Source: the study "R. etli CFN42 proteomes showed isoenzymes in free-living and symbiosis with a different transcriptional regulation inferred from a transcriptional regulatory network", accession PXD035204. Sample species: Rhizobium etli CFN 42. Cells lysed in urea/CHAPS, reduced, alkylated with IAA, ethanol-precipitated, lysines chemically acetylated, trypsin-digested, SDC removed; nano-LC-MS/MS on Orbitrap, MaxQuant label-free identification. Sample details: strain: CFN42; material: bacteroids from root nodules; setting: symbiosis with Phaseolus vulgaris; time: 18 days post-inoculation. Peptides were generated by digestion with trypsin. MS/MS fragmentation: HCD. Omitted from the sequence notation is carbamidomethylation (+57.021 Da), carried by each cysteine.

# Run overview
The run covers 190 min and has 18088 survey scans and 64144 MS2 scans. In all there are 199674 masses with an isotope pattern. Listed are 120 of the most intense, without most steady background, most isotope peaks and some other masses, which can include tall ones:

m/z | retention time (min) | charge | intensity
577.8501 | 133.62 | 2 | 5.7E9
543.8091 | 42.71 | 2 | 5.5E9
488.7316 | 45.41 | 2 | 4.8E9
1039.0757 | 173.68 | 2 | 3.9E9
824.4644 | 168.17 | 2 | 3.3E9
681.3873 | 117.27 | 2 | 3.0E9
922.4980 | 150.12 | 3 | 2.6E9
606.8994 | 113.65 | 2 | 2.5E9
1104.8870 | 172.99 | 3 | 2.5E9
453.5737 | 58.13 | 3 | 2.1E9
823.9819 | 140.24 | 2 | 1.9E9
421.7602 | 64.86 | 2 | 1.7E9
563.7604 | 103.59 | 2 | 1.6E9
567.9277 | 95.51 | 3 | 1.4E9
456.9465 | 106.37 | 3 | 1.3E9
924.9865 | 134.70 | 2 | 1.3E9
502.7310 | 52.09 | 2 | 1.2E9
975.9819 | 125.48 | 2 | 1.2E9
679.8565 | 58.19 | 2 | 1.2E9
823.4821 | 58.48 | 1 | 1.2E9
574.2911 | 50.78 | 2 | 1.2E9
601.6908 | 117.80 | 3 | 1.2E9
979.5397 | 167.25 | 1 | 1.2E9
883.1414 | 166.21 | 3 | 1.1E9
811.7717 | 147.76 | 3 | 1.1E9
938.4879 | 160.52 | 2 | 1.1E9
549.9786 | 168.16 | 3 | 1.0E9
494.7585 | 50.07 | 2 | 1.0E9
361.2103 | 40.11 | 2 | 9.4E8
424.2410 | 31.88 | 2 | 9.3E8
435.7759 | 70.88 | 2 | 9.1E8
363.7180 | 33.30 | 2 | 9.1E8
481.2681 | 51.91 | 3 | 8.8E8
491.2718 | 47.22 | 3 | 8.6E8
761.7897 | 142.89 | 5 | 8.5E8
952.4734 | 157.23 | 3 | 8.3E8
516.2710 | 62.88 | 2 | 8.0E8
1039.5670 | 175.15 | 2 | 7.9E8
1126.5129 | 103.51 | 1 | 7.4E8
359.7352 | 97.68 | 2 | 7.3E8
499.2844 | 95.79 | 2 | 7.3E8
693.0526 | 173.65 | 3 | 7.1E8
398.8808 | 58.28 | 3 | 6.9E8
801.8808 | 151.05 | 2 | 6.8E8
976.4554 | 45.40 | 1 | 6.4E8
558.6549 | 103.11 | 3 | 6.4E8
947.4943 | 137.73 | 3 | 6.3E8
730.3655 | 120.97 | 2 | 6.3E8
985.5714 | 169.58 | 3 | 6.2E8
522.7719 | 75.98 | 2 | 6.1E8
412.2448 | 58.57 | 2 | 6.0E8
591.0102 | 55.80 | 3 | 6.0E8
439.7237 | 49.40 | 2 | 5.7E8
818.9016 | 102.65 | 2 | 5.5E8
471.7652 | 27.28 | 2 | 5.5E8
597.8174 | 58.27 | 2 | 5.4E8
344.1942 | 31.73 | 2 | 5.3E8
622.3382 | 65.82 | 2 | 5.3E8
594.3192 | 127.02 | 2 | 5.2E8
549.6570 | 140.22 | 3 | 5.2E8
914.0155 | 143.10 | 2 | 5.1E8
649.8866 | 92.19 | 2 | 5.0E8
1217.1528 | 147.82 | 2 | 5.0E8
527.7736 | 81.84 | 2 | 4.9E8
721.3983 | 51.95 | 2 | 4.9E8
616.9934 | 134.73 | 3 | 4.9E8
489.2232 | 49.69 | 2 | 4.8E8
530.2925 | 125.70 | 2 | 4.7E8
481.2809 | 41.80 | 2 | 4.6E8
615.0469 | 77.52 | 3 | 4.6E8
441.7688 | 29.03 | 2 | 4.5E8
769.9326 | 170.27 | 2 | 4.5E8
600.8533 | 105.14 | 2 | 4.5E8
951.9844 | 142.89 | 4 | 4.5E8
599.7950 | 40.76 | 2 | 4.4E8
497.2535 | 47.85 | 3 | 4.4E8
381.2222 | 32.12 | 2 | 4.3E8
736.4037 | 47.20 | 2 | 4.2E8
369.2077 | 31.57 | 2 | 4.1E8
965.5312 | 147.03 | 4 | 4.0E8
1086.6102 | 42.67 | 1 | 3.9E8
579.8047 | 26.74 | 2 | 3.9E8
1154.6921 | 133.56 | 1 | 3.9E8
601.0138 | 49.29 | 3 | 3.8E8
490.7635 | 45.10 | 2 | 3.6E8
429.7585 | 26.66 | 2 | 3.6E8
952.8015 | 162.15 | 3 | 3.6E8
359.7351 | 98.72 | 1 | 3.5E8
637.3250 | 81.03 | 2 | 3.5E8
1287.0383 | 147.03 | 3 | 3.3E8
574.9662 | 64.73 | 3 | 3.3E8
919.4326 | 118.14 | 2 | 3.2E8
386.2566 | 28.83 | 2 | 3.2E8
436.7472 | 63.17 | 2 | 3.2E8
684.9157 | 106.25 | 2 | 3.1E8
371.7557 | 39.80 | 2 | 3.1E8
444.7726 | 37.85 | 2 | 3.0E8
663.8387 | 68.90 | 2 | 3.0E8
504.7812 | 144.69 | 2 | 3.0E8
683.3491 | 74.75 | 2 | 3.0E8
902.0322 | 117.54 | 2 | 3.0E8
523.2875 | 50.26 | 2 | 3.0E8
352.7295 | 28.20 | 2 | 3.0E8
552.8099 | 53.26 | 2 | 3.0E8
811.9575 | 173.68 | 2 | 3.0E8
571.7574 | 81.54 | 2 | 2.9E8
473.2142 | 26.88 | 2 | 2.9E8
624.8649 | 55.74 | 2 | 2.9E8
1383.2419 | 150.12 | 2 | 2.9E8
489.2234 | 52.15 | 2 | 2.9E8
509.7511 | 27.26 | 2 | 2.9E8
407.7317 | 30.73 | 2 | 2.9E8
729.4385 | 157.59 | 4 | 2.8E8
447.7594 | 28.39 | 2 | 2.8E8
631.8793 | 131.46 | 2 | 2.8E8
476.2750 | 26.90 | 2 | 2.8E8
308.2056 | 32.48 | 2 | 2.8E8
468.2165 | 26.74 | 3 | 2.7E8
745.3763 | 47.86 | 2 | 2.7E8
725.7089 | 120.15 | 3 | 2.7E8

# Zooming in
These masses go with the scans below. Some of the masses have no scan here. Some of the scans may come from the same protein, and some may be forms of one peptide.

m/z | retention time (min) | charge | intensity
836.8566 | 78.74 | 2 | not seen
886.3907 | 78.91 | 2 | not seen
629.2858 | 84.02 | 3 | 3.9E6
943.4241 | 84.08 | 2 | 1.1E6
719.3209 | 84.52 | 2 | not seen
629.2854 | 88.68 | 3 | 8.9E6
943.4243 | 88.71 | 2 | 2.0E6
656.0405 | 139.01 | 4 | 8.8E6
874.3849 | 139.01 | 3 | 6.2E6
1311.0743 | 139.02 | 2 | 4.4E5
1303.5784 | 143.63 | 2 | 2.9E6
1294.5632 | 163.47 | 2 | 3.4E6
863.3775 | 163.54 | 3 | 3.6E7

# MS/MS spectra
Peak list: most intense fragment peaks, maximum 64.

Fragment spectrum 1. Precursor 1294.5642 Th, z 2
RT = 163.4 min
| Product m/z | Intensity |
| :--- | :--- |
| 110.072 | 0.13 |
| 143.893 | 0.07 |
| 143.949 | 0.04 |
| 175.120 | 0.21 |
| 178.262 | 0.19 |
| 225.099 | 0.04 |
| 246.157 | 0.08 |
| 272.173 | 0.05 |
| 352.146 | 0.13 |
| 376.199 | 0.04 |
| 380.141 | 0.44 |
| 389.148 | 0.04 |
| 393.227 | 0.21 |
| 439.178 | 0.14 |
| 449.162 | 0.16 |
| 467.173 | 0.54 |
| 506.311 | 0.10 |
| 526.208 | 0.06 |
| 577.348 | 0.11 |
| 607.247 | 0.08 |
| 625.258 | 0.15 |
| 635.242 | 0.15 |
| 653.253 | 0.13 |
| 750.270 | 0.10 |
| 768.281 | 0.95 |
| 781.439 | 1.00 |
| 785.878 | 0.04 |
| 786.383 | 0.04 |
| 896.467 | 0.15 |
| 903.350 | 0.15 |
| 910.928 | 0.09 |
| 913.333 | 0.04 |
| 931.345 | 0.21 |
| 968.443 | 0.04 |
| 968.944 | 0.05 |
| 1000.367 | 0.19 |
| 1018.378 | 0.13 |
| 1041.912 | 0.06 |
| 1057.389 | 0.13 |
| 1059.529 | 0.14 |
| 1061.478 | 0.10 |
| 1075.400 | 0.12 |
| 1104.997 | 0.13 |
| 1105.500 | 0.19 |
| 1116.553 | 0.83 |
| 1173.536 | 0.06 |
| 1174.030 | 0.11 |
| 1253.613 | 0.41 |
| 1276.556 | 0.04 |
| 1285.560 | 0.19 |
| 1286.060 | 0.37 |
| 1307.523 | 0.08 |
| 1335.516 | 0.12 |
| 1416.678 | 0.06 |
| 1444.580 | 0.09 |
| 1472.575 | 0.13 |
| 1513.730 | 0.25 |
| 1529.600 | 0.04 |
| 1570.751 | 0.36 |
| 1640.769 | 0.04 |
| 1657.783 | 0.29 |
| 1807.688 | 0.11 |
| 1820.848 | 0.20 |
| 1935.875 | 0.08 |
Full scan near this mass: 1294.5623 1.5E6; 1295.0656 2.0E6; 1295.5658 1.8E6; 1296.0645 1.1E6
Interpreted peaks:
175.120,y1
246.157,y2
393.227,y3
506.311,y4
577.348,y5
781.439,y7
896.467,y8
1059.529,y9
1116.553,y10
1253.613,y11
1416.678,y12
1513.730,y13
1570.751,y14
785.878,y14(2+)
1657.783,y15
1820.848,y16
910.928,y16(2+)
1935.875,y17
968.443,y17(2+)
1061.478,y18(2+)
1104.997,y19(2+)
1173.536,y20(2+)
380.141,b3
467.173,b4
653.253,b5
768.281,b6
931.345,b7
1018.378,b8
1075.400,b9
1335.516,b11
1472.575,b12
1529.600,b13
1807.688,b15
1041.912,b18(2+)
376.199,y3-17
1640.769,y15-17
449.162,b4-18
635.242,b5-18
750.270,b6-18
913.333,b7-18
1000.367,b8-18
1057.389,b9-18
352.146,a3
439.178,a4
625.258,a5
903.350,a7
1307.523,a11
1444.580,a12
1285.560,prec-18(2+)
1286.060,prec-17(2+)
225.099,HS internal
389.148,SWD internal
526.208,HSWD internal
110.072,imm(H)
786.383,y14(2+) iso1
968.944,y17(2+) iso1
1105.500,y19(2+) iso1
1174.030,y20(2+) iso1
Suggested sequence: (pyro)-QMHSWDYSGPYHGYDGFAIFAR (0.99)

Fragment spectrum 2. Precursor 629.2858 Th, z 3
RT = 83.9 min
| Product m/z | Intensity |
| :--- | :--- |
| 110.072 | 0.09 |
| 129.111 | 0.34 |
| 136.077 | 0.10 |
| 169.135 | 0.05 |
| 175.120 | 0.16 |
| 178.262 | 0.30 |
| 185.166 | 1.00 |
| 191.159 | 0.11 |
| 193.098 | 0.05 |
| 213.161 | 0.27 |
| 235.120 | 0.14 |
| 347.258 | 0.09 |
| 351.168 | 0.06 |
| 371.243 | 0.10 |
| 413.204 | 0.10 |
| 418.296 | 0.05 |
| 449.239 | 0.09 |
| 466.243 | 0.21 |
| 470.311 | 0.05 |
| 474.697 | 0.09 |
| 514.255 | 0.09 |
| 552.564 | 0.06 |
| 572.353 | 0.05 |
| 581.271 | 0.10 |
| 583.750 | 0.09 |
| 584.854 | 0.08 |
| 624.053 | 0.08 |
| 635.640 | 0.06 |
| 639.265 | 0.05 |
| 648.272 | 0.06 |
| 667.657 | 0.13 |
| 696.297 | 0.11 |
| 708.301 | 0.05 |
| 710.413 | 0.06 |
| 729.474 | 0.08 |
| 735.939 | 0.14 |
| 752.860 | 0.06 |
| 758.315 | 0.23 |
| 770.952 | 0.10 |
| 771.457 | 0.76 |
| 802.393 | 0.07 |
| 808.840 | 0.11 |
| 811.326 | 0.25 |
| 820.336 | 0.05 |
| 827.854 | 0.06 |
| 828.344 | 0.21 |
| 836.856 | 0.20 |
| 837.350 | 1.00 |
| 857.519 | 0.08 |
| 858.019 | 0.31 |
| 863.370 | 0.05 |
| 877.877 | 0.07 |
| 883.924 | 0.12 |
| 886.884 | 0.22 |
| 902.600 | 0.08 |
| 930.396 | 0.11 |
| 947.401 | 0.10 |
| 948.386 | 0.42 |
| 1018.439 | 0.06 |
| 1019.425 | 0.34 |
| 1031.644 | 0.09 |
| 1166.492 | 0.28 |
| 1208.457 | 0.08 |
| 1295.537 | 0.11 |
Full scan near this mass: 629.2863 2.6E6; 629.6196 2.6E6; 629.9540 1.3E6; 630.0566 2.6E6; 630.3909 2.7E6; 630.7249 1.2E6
Interpreted peaks:
175.120,y1
466.243,y3
581.271,y4
696.297,y5
811.326,y6
948.386,y7
474.697,y7(2+)
1019.425,y8
1166.492,y9
583.750,y9(2+)
1295.537,y10
648.272,y10(2+)
758.315,y12(2+)
808.840,y13(2+)
837.350,y14(2+)
886.884,y15(2+)
213.161,b2
639.265,y10-18(2+)
828.344,y14-18(2+)
877.877,y15-18(2+)
185.166,a2
110.072,imm(H)
136.077,imm(Y)
Suggested sequence: IVGTGYEFAHN(deam)DDYQR (0.99)

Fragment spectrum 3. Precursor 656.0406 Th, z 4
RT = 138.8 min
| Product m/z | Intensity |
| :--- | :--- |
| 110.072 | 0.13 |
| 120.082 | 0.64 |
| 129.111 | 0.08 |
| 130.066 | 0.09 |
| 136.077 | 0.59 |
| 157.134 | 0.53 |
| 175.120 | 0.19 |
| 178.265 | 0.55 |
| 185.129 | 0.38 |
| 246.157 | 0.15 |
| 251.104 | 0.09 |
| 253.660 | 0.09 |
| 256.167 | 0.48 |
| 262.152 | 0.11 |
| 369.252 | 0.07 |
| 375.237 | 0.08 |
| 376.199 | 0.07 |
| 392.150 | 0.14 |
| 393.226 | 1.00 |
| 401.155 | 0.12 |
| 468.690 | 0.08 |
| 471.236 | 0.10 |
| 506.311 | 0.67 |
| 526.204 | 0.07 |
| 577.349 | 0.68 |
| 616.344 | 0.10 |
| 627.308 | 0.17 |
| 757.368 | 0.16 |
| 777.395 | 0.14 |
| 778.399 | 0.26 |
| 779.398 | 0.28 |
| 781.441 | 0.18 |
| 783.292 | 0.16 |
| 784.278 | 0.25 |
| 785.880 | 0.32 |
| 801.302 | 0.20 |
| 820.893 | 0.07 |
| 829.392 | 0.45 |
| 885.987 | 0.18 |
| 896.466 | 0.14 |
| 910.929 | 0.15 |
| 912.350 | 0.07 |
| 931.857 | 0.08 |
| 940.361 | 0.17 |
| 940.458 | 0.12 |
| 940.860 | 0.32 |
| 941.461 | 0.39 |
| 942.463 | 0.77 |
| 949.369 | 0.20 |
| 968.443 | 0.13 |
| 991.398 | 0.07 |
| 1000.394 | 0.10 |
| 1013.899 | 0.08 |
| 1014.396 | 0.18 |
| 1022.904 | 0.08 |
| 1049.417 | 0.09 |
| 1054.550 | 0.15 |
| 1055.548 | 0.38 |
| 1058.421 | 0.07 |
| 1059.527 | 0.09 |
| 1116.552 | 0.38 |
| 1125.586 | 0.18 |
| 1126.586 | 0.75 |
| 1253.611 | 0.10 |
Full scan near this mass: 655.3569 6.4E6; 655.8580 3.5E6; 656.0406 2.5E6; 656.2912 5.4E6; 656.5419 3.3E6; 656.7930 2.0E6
Against scan 1, the neutral mass is about 33.02 Da heavier. The peaks in common include that scan's y7, y8, y9, y10, y11, y14(2+), y16(2+) and y17(2+). Moved by the same mass, divided by the ion's charge: scan 1's b6 to 801.302, b18(2+) to 1058.421.
Interpreted peaks:
175.120,y1
246.157,y2
393.226,y3
506.311,y4
253.660,y4(2+)
577.349,y5
781.441,y7
896.466,y8
1059.527,y9
1116.552,y10
1253.611,y11
627.308,y11(2+)
757.368,y13(2+)
785.880,y14(2+)
829.392,y15(2+)
910.929,y16(2+)
968.443,y17(2+)
801.302,b6
401.155,b6(2+)
526.204,b8(2+)
949.369,b16(2+)
1022.904,b17(2+)
1058.421,b18(2+)
376.199,y3-17
783.292,b6-18
784.278,b6-17
392.150,b6-18(2+)
912.350,b15-17(2+)
940.361,b16-18(2+)
940.860,b16-17(2+)
1013.899,b17-18(2+)
1014.396,b17-17(2+)
1049.417,b18-18(2+)
251.104,YS internal
110.072,imm(H)
120.082,imm(F)
136.077,imm(Y)
Suggested sequence: QM(ox)HSWDYSGPYHGYDGFAIFAR (0.98)
Probable second peptide in the scan: AIALYCELISR/2 at m/z 654.86, with b2 185.129, b3 256.167, y2 262.152, b4 369.252, y3 375.237, y6 777.395, y7 940.458

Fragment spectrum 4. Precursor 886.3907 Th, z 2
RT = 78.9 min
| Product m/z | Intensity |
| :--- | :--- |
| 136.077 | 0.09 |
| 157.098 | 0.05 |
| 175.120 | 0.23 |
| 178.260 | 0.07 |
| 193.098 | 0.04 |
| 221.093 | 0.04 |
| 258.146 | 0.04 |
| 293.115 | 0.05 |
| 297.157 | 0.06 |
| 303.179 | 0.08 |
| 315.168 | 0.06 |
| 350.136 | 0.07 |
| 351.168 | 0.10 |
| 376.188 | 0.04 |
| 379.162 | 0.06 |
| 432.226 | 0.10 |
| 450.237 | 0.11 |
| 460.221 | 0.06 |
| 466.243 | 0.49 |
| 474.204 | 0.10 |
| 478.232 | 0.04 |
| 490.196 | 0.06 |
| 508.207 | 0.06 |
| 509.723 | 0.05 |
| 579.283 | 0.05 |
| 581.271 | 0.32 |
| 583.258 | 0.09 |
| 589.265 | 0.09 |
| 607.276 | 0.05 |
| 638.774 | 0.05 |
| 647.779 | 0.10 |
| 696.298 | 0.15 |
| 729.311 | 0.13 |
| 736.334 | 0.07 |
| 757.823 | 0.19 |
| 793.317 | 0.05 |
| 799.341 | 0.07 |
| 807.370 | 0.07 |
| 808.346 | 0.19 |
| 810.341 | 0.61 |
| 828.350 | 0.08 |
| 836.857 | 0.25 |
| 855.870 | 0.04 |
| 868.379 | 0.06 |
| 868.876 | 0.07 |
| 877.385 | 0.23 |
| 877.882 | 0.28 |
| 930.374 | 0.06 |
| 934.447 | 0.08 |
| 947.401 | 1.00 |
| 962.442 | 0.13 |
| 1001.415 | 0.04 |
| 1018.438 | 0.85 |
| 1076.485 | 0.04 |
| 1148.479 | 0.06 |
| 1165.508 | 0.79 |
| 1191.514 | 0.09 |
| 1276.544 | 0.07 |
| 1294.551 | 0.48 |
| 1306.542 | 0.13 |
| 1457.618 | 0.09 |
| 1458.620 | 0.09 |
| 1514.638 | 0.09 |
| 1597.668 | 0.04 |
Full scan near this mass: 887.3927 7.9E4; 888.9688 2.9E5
Compared with scan 2, the neutral mass is about 114.07 Da lighter. Shared peaks include scan 2's y1, y3, y4 and y5.
Interpreted peaks:
175.120,y1
303.179,y2
466.243,y3
581.271,y4
696.298,y5
810.341,y6
947.401,y7
474.204,y7(2+)
1018.438,y8
509.723,y8(2+)
1165.508,y9
583.258,y9(2+)
1294.551,y10
647.779,y10(2+)
1457.618,y11
729.311,y11(2+)
1514.638,y12
757.823,y12(2+)
808.346,y13(2+)
836.857,y14(2+)
157.098,b2
258.146,b3
315.168,b4
478.232,b5
607.276,b6
962.442,b9
1076.485,b10
1191.514,b11
1306.542,b12
1597.668,b14
799.341,b14(2+)
793.317,y6-17
930.374,y7-17
1001.415,y8-17
1148.479,y9-17
1276.544,y10-18
638.774,y10-18(2+)
828.350,y14-17(2+)
297.157,b4-18
460.221,b5-18
589.265,b6-18
736.334,b7-18
807.370,b8-18
450.237,a5
579.283,a6
934.447,a9
877.385,prec-18(2+)
877.882,prec-17(2+)
193.098,GY-28 internal
221.093,GY internal
293.115,YE internal
350.136,GYE internal
379.162,GTGY internal
136.077,imm(Y)
1458.620,y11 iso1
Suggested sequence: VGTGYEFAHNDDYQR (0.99)

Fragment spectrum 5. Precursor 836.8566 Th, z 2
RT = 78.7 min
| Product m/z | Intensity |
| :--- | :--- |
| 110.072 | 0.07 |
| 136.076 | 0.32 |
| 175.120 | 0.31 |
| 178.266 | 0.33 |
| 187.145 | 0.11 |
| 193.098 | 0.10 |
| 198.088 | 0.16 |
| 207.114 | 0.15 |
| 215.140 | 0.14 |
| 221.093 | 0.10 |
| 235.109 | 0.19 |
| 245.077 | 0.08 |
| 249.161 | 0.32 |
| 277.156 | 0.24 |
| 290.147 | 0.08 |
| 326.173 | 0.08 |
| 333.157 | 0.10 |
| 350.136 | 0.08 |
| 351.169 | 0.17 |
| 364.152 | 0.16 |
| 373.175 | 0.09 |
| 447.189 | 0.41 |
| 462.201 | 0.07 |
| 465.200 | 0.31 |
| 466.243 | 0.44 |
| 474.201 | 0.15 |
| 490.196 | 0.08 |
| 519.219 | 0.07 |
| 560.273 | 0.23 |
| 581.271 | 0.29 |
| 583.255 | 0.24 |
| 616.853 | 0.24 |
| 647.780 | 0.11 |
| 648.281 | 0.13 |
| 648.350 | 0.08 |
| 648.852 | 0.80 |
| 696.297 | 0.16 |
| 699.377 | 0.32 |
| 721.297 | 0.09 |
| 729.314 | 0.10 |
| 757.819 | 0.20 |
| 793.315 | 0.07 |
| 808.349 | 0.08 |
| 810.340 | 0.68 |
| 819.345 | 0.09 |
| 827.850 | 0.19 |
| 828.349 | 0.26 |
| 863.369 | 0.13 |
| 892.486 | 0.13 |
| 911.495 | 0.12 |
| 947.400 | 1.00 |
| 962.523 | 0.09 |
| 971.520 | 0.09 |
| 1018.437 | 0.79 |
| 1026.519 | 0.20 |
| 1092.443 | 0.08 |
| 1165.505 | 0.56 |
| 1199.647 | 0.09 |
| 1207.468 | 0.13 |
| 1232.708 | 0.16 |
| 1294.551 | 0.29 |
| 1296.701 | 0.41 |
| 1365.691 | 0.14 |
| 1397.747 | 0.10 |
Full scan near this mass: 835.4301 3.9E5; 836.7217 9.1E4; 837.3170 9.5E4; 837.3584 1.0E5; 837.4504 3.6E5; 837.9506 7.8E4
Against scan 4, this peptide measures about 99.07 Da lighter. Shared peaks include that scan's y8, y9, y9(2+), y10, y10(2+), y11(2+), y12(2+) and y13(2+). Shifted by that mass: that scan's b9 to 863.369 (b8 here), b11 to 1092.443 (b10 here), b12 to 1207.468 (b11 here).
Interpreted peaks:
175.120,y1
466.243,y3
581.271,y4
696.297,y5
810.340,y6
947.400,y7
474.201,y7(2+)
1018.437,y8
1165.505,y9
583.255,y9(2+)
1294.551,y10
647.780,y10(2+)
729.314,y11(2+)
757.819,y12(2+)
808.349,y13(2+)
863.369,b8
1092.443,b10
1207.468,b11
793.315,y6-17
465.200,y7-18(2+)
198.088,b3-18
490.196,b5-18
827.850,prec-18(2+)
828.349,prec-17(2+)
193.098,GY-28 internal
221.093,GY internal
350.136,GYE internal
110.072,imm(H)
136.076,imm(Y)
648.281,y10(2+) iso1
Suggested sequence: GTGYEFAHNDDYQR (0.99)

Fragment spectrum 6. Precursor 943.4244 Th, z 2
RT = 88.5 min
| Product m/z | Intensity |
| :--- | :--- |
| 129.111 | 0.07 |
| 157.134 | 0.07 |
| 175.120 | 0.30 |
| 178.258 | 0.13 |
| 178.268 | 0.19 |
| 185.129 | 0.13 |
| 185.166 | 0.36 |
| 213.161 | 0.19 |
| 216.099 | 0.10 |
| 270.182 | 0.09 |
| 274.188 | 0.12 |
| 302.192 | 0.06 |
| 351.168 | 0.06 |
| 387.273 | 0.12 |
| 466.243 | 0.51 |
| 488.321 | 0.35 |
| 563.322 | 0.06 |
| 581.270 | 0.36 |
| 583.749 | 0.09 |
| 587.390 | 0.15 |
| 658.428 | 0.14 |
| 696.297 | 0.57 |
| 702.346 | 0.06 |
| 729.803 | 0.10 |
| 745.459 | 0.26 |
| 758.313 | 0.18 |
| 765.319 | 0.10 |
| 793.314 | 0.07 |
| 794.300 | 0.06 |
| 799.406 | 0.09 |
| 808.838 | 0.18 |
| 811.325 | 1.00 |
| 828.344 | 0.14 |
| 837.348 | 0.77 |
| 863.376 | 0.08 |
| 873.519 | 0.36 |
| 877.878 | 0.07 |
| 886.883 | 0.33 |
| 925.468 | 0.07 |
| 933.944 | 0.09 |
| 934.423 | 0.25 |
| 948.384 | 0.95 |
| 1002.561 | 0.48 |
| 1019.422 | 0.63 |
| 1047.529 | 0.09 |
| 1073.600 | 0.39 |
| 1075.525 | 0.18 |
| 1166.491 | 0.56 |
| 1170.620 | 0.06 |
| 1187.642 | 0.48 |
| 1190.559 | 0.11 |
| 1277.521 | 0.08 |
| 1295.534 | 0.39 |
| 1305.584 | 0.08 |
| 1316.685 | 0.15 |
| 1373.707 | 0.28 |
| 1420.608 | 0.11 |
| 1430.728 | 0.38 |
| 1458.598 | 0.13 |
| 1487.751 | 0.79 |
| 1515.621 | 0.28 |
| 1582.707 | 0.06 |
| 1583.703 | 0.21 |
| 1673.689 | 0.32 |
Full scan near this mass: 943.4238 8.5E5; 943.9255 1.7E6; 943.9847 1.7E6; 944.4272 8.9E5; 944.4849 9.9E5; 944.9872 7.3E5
The same neutral mass as scan 2, at another charge, but 5 min later. Shared peaks include scan 2's y8, y9, y9(2+), y10, y12(2+), y13(2+), y14(2+) and y15(2+).
Interpreted peaks:
175.120,y1
466.243,y3
581.270,y4
696.297,y5
811.325,y6
948.384,y7
1019.422,y8
1166.491,y9
583.749,y9(2+)
1295.534,y10
1458.598,y11
729.803,y11(2+)
1515.621,y12
758.313,y12(2+)
808.838,y13(2+)
1673.689,y14
837.348,y14(2+)
886.883,y15(2+)
213.161,b2
270.182,b3
1075.525,b10
1190.559,b11
1305.584,b12
1420.608,b13
793.314,y6-18
794.300,y6-17
1277.521,y10-18
828.344,y14-18(2+)
877.878,y15-18(2+)
702.346,b7-18
185.166,a2
1047.529,a10
934.423,prec-18(2+)
216.099,GTG internal
Suggested sequence: IVGTGYEFAHN(deam)DDYQR (0.99)

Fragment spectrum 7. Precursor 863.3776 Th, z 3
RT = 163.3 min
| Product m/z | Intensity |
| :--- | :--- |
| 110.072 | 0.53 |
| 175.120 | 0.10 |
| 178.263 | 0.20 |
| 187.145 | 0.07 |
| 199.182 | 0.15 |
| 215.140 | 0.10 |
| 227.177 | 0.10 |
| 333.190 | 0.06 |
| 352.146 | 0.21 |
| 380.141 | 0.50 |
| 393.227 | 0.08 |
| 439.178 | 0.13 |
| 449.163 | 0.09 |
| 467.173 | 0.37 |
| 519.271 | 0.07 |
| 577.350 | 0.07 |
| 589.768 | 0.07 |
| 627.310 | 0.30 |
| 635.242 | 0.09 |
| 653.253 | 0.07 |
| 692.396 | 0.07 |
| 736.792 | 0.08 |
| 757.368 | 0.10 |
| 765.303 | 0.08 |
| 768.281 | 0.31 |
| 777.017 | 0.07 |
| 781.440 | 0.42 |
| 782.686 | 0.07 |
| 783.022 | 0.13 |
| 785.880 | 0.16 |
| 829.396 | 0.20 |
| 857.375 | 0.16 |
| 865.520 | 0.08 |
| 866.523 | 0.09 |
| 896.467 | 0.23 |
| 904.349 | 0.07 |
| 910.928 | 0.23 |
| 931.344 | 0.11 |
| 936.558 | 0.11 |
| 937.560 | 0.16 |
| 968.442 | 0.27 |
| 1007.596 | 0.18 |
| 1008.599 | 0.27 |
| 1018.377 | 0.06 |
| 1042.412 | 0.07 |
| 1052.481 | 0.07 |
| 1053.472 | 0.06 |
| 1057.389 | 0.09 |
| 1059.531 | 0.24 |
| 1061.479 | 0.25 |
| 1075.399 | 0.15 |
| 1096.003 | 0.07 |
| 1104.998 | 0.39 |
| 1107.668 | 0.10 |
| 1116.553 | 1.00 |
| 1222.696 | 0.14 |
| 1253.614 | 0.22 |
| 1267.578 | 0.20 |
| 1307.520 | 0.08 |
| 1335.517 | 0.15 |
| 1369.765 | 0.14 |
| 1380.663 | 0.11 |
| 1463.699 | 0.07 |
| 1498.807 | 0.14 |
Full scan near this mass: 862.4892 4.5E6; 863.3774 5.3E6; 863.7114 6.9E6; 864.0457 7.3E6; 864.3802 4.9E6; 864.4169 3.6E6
Same neutral mass as scan 1, at another charge and at about the same time. Shared peaks include scan 1's y9, y10, y11, y14(2+), y16(2+), y17(2+), y18(2+) and y19(2+).
Interpreted peaks:
175.120,y1
393.227,y3
577.350,y5
781.440,y7
896.467,y8
1059.531,y9
1116.553,y10
1253.614,y11
627.310,y11(2+)
757.368,y13(2+)
785.880,y14(2+)
829.396,y15(2+)
910.928,y16(2+)
968.442,y17(2+)
1061.479,y18(2+)
1104.998,y19(2+)
782.686,y20(3+)
380.141,b3
467.173,b4
653.253,b5
768.281,b6
931.344,b7
1018.377,b8
1075.399,b9
1335.517,b11
736.792,b12(2+)
765.303,b13(2+)
904.349,b15(2+)
1052.481,y18-18(2+)
449.163,b4-18
635.242,b5-18
1057.389,b9-18
352.146,a3
439.178,a4
1307.520,a11
857.375,prec-18(3+)
110.072,imm(H)
783.022,y20(3+) iso1
Suggested sequence: (pyro)-QMHSWDYSGPYHGYDGFAIFAR (0.99)

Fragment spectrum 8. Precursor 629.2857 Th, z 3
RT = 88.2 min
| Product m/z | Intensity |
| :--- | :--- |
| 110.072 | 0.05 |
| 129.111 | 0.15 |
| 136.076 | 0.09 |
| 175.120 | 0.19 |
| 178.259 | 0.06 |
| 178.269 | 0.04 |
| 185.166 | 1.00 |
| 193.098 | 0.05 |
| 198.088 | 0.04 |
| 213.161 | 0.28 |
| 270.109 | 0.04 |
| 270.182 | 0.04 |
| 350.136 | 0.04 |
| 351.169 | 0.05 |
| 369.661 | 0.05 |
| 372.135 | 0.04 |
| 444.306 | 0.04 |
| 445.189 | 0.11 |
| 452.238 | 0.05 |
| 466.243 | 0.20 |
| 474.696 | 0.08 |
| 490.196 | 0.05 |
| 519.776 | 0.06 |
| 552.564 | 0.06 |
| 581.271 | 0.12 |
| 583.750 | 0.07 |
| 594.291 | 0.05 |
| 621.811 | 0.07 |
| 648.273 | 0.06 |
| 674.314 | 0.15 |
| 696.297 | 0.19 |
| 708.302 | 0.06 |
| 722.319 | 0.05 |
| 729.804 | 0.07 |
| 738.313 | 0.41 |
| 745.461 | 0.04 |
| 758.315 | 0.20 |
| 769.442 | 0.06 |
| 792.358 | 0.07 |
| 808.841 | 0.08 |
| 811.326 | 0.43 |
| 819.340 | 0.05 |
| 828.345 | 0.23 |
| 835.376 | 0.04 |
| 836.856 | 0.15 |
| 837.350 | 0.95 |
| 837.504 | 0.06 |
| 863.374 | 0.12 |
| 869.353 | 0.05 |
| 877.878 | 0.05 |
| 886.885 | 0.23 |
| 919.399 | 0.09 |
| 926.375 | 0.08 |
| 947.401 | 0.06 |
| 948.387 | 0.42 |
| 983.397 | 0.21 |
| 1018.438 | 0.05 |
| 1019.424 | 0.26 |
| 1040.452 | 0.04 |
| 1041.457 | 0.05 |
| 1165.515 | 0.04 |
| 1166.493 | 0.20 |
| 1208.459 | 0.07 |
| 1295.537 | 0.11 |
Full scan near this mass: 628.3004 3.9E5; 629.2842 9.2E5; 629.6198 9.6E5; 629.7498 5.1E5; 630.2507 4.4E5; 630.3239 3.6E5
The same precursor as scan 2, but 4 min later. Recurring here: scan 2's y9, y9(2+), y10, y10(2+), y12(2+), y13(2+), y14(2+) and y15(2+).
Interpreted peaks:
175.120,y1
466.243,y3
581.271,y4
696.297,y5
811.326,y6
948.387,y7
474.696,y7(2+)
1019.424,y8
1166.493,y9
583.750,y9(2+)
1295.537,y10
648.273,y10(2+)
729.804,y11(2+)
758.315,y12(2+)
808.841,y13(2+)
837.350,y14(2+)
886.885,y15(2+)
213.161,b2
270.182,b3
828.345,y14-18(2+)
877.878,y15-18(2+)
185.166,a2
350.136,GYE internal
110.072,imm(H)
136.076,imm(Y)
Suggested sequence: IVGTGYEFAHN(deam)DDYQR (0.99)

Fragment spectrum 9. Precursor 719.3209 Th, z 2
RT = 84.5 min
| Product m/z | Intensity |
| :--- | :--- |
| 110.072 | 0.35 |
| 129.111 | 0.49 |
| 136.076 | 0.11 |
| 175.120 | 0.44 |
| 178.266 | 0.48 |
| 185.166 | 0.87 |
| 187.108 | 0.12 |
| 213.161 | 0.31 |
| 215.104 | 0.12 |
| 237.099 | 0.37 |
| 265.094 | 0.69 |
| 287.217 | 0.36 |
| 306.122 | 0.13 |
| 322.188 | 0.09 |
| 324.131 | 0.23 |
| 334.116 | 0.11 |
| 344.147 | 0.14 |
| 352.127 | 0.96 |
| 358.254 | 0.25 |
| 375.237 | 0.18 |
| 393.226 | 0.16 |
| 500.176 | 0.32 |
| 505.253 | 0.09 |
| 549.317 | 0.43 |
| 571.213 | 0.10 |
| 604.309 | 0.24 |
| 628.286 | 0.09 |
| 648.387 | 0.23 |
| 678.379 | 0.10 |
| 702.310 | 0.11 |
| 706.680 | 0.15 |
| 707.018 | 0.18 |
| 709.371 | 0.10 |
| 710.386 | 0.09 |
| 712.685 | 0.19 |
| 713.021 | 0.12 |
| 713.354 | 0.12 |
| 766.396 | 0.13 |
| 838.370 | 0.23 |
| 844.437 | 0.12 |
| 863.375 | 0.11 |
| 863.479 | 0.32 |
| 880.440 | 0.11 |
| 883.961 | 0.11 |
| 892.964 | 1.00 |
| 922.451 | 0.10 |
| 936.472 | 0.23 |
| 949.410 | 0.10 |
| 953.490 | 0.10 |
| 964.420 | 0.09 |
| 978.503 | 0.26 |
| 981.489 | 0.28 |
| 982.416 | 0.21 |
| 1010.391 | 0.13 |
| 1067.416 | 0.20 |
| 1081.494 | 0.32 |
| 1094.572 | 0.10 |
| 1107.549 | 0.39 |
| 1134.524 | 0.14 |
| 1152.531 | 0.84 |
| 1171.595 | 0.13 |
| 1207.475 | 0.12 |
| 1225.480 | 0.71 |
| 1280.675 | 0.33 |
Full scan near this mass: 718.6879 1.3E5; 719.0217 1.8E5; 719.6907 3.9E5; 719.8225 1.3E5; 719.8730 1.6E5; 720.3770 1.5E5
Relative to scan 6, the neutral mass is about 448.21 Da lighter. The peaks in common include that scan's b2. Shifted by that mass: that scan's y7 to 500.176 (y4 here), y8 to 571.213 (y5 here), y11 to 1010.391 (y8 here), y12 to 1067.416 (y9 here), y14 to 1225.480 (y11 here).
Interpreted peaks:
500.176,y4
571.213,y5
1010.391,y8
1067.416,y9
1225.480,y11
213.161,b2
1207.475,y11-18
185.166,a2
110.072,imm(H)
136.076,imm(Y)
Suggested sequence: IVGTGYEFAHNDD (0.80); or none of these (0.20)

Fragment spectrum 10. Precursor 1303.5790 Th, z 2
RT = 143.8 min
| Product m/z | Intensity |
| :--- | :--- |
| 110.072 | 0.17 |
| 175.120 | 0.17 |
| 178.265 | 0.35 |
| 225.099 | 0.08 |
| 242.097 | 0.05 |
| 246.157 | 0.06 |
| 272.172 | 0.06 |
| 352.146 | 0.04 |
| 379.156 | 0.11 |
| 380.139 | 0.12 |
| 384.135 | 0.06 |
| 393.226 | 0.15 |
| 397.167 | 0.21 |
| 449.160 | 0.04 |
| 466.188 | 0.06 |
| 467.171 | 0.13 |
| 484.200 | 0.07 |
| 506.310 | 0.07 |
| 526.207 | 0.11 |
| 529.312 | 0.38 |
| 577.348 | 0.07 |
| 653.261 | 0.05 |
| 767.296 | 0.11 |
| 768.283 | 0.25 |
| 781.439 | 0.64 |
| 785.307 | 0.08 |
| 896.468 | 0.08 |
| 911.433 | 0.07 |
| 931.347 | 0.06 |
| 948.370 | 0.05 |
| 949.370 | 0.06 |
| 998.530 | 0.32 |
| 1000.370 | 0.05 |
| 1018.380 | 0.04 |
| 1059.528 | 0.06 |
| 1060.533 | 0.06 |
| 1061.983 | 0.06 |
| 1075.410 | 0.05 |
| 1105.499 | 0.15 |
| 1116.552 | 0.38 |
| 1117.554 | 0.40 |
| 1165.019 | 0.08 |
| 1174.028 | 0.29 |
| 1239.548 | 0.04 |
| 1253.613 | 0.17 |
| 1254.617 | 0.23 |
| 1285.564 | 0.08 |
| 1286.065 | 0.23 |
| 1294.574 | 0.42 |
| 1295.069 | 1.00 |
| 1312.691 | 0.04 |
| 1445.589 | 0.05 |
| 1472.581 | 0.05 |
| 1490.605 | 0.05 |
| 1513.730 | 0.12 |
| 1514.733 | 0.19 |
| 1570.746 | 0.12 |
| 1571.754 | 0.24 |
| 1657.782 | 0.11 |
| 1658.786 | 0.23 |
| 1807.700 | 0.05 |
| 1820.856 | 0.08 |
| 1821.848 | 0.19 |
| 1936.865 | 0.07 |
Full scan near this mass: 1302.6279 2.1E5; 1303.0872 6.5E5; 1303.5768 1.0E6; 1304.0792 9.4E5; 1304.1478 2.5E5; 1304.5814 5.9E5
Interpreted peaks:
175.120,y1
246.157,y2
393.226,y3
506.310,y4
577.348,y5
781.439,y7
896.468,y8
1059.528,y9
1116.552,y10
1253.613,y11
1513.730,y13
1570.746,y14
1657.782,y15
1820.856,y16
397.167,b3
484.200,b4
785.307,b6
948.370,b7
1165.019,y20-17(2+)
242.097,b2-18
379.156,b3-18
380.139,b3-17
466.188,b4-18
467.171,b4-17
767.296,b6-18
768.283,b6-17
931.347,b7-17
1018.380,b8-17
1472.581,b12-17
1807.700,b15-17
1294.574,prec-17(2+)
225.099,HS internal
526.207,HSWD internal
110.072,imm(H)
949.370,b7 iso1
1060.533,y9 iso1
1117.554,y10 iso1
1254.617,y11 iso1
1295.069,prec-17(2+) iso1
1514.733,y13 iso1
1571.754,y14 iso1
1658.786,y15 iso1
1821.848,y16 iso1
Suggested sequence: QMHSWDYSGPYHGYDGFAIFAR with an M+1 precursor (0.99)

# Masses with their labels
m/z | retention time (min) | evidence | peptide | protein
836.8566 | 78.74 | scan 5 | GTGYEFAHNDDYQR | Nitrogenase protein alpha chain (Q8KIP2)
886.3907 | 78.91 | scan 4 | VGTGYEFAHNDDYQR | Nitrogenase protein alpha chain (Q8KIP2)
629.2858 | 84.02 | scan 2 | IVGTGYEFAHN(deam)DDYQR | Nitrogenase protein alpha chain (Q8KIP2)
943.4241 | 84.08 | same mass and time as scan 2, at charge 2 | IVGTGYEFAHN(deam)DDYQR | Nitrogenase protein alpha chain (Q8KIP2)
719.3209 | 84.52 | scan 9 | IVGTGYEFAHNDD (uncertain) | Nitrogenase protein alpha chain (Q8KIP2), if the peptide is right
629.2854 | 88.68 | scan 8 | IVGTGYEFAHN(deam)DDYQR | Nitrogenase protein alpha chain (Q8KIP2)
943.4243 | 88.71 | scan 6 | IVGTGYEFAHN(deam)DDYQR | Nitrogenase protein alpha chain (Q8KIP2)
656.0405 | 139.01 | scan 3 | QM(ox)HSWDYSGPYHGYDGFAIFAR | Nitrogenase protein alpha chain (Q8KIP2)
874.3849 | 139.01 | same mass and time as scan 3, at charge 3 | QM(ox)HSWDYSGPYHGYDGFAIFAR | Nitrogenase protein alpha chain (Q8KIP2)
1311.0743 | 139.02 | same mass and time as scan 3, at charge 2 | QM(ox)HSWDYSGPYHGYDGFAIFAR | Nitrogenase protein alpha chain (Q8KIP2)
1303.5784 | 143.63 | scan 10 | QMHSWDYSGPYHGYDGFAIFAR with an M+1 precursor | Nitrogenase protein alpha chain (Q8KIP2)
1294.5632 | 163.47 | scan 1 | (pyro)-QMHSWDYSGPYHGYDGFAIFAR | Nitrogenase protein alpha chain (Q8KIP2)
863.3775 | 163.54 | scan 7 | (pyro)-QMHSWDYSGPYHGYDGFAIFAR | Nitrogenase protein alpha chain (Q8KIP2)

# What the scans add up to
- Scans 1, 2, 3, 4, 5, 6, 7, 8 and 10: 4 peptides of Nitrogenase protein alpha chain (RHE_PD00307, Q8KIP2). These scans cover residues 378-393 and 444-465 of its 496 residues. Scan 9 may belong here too.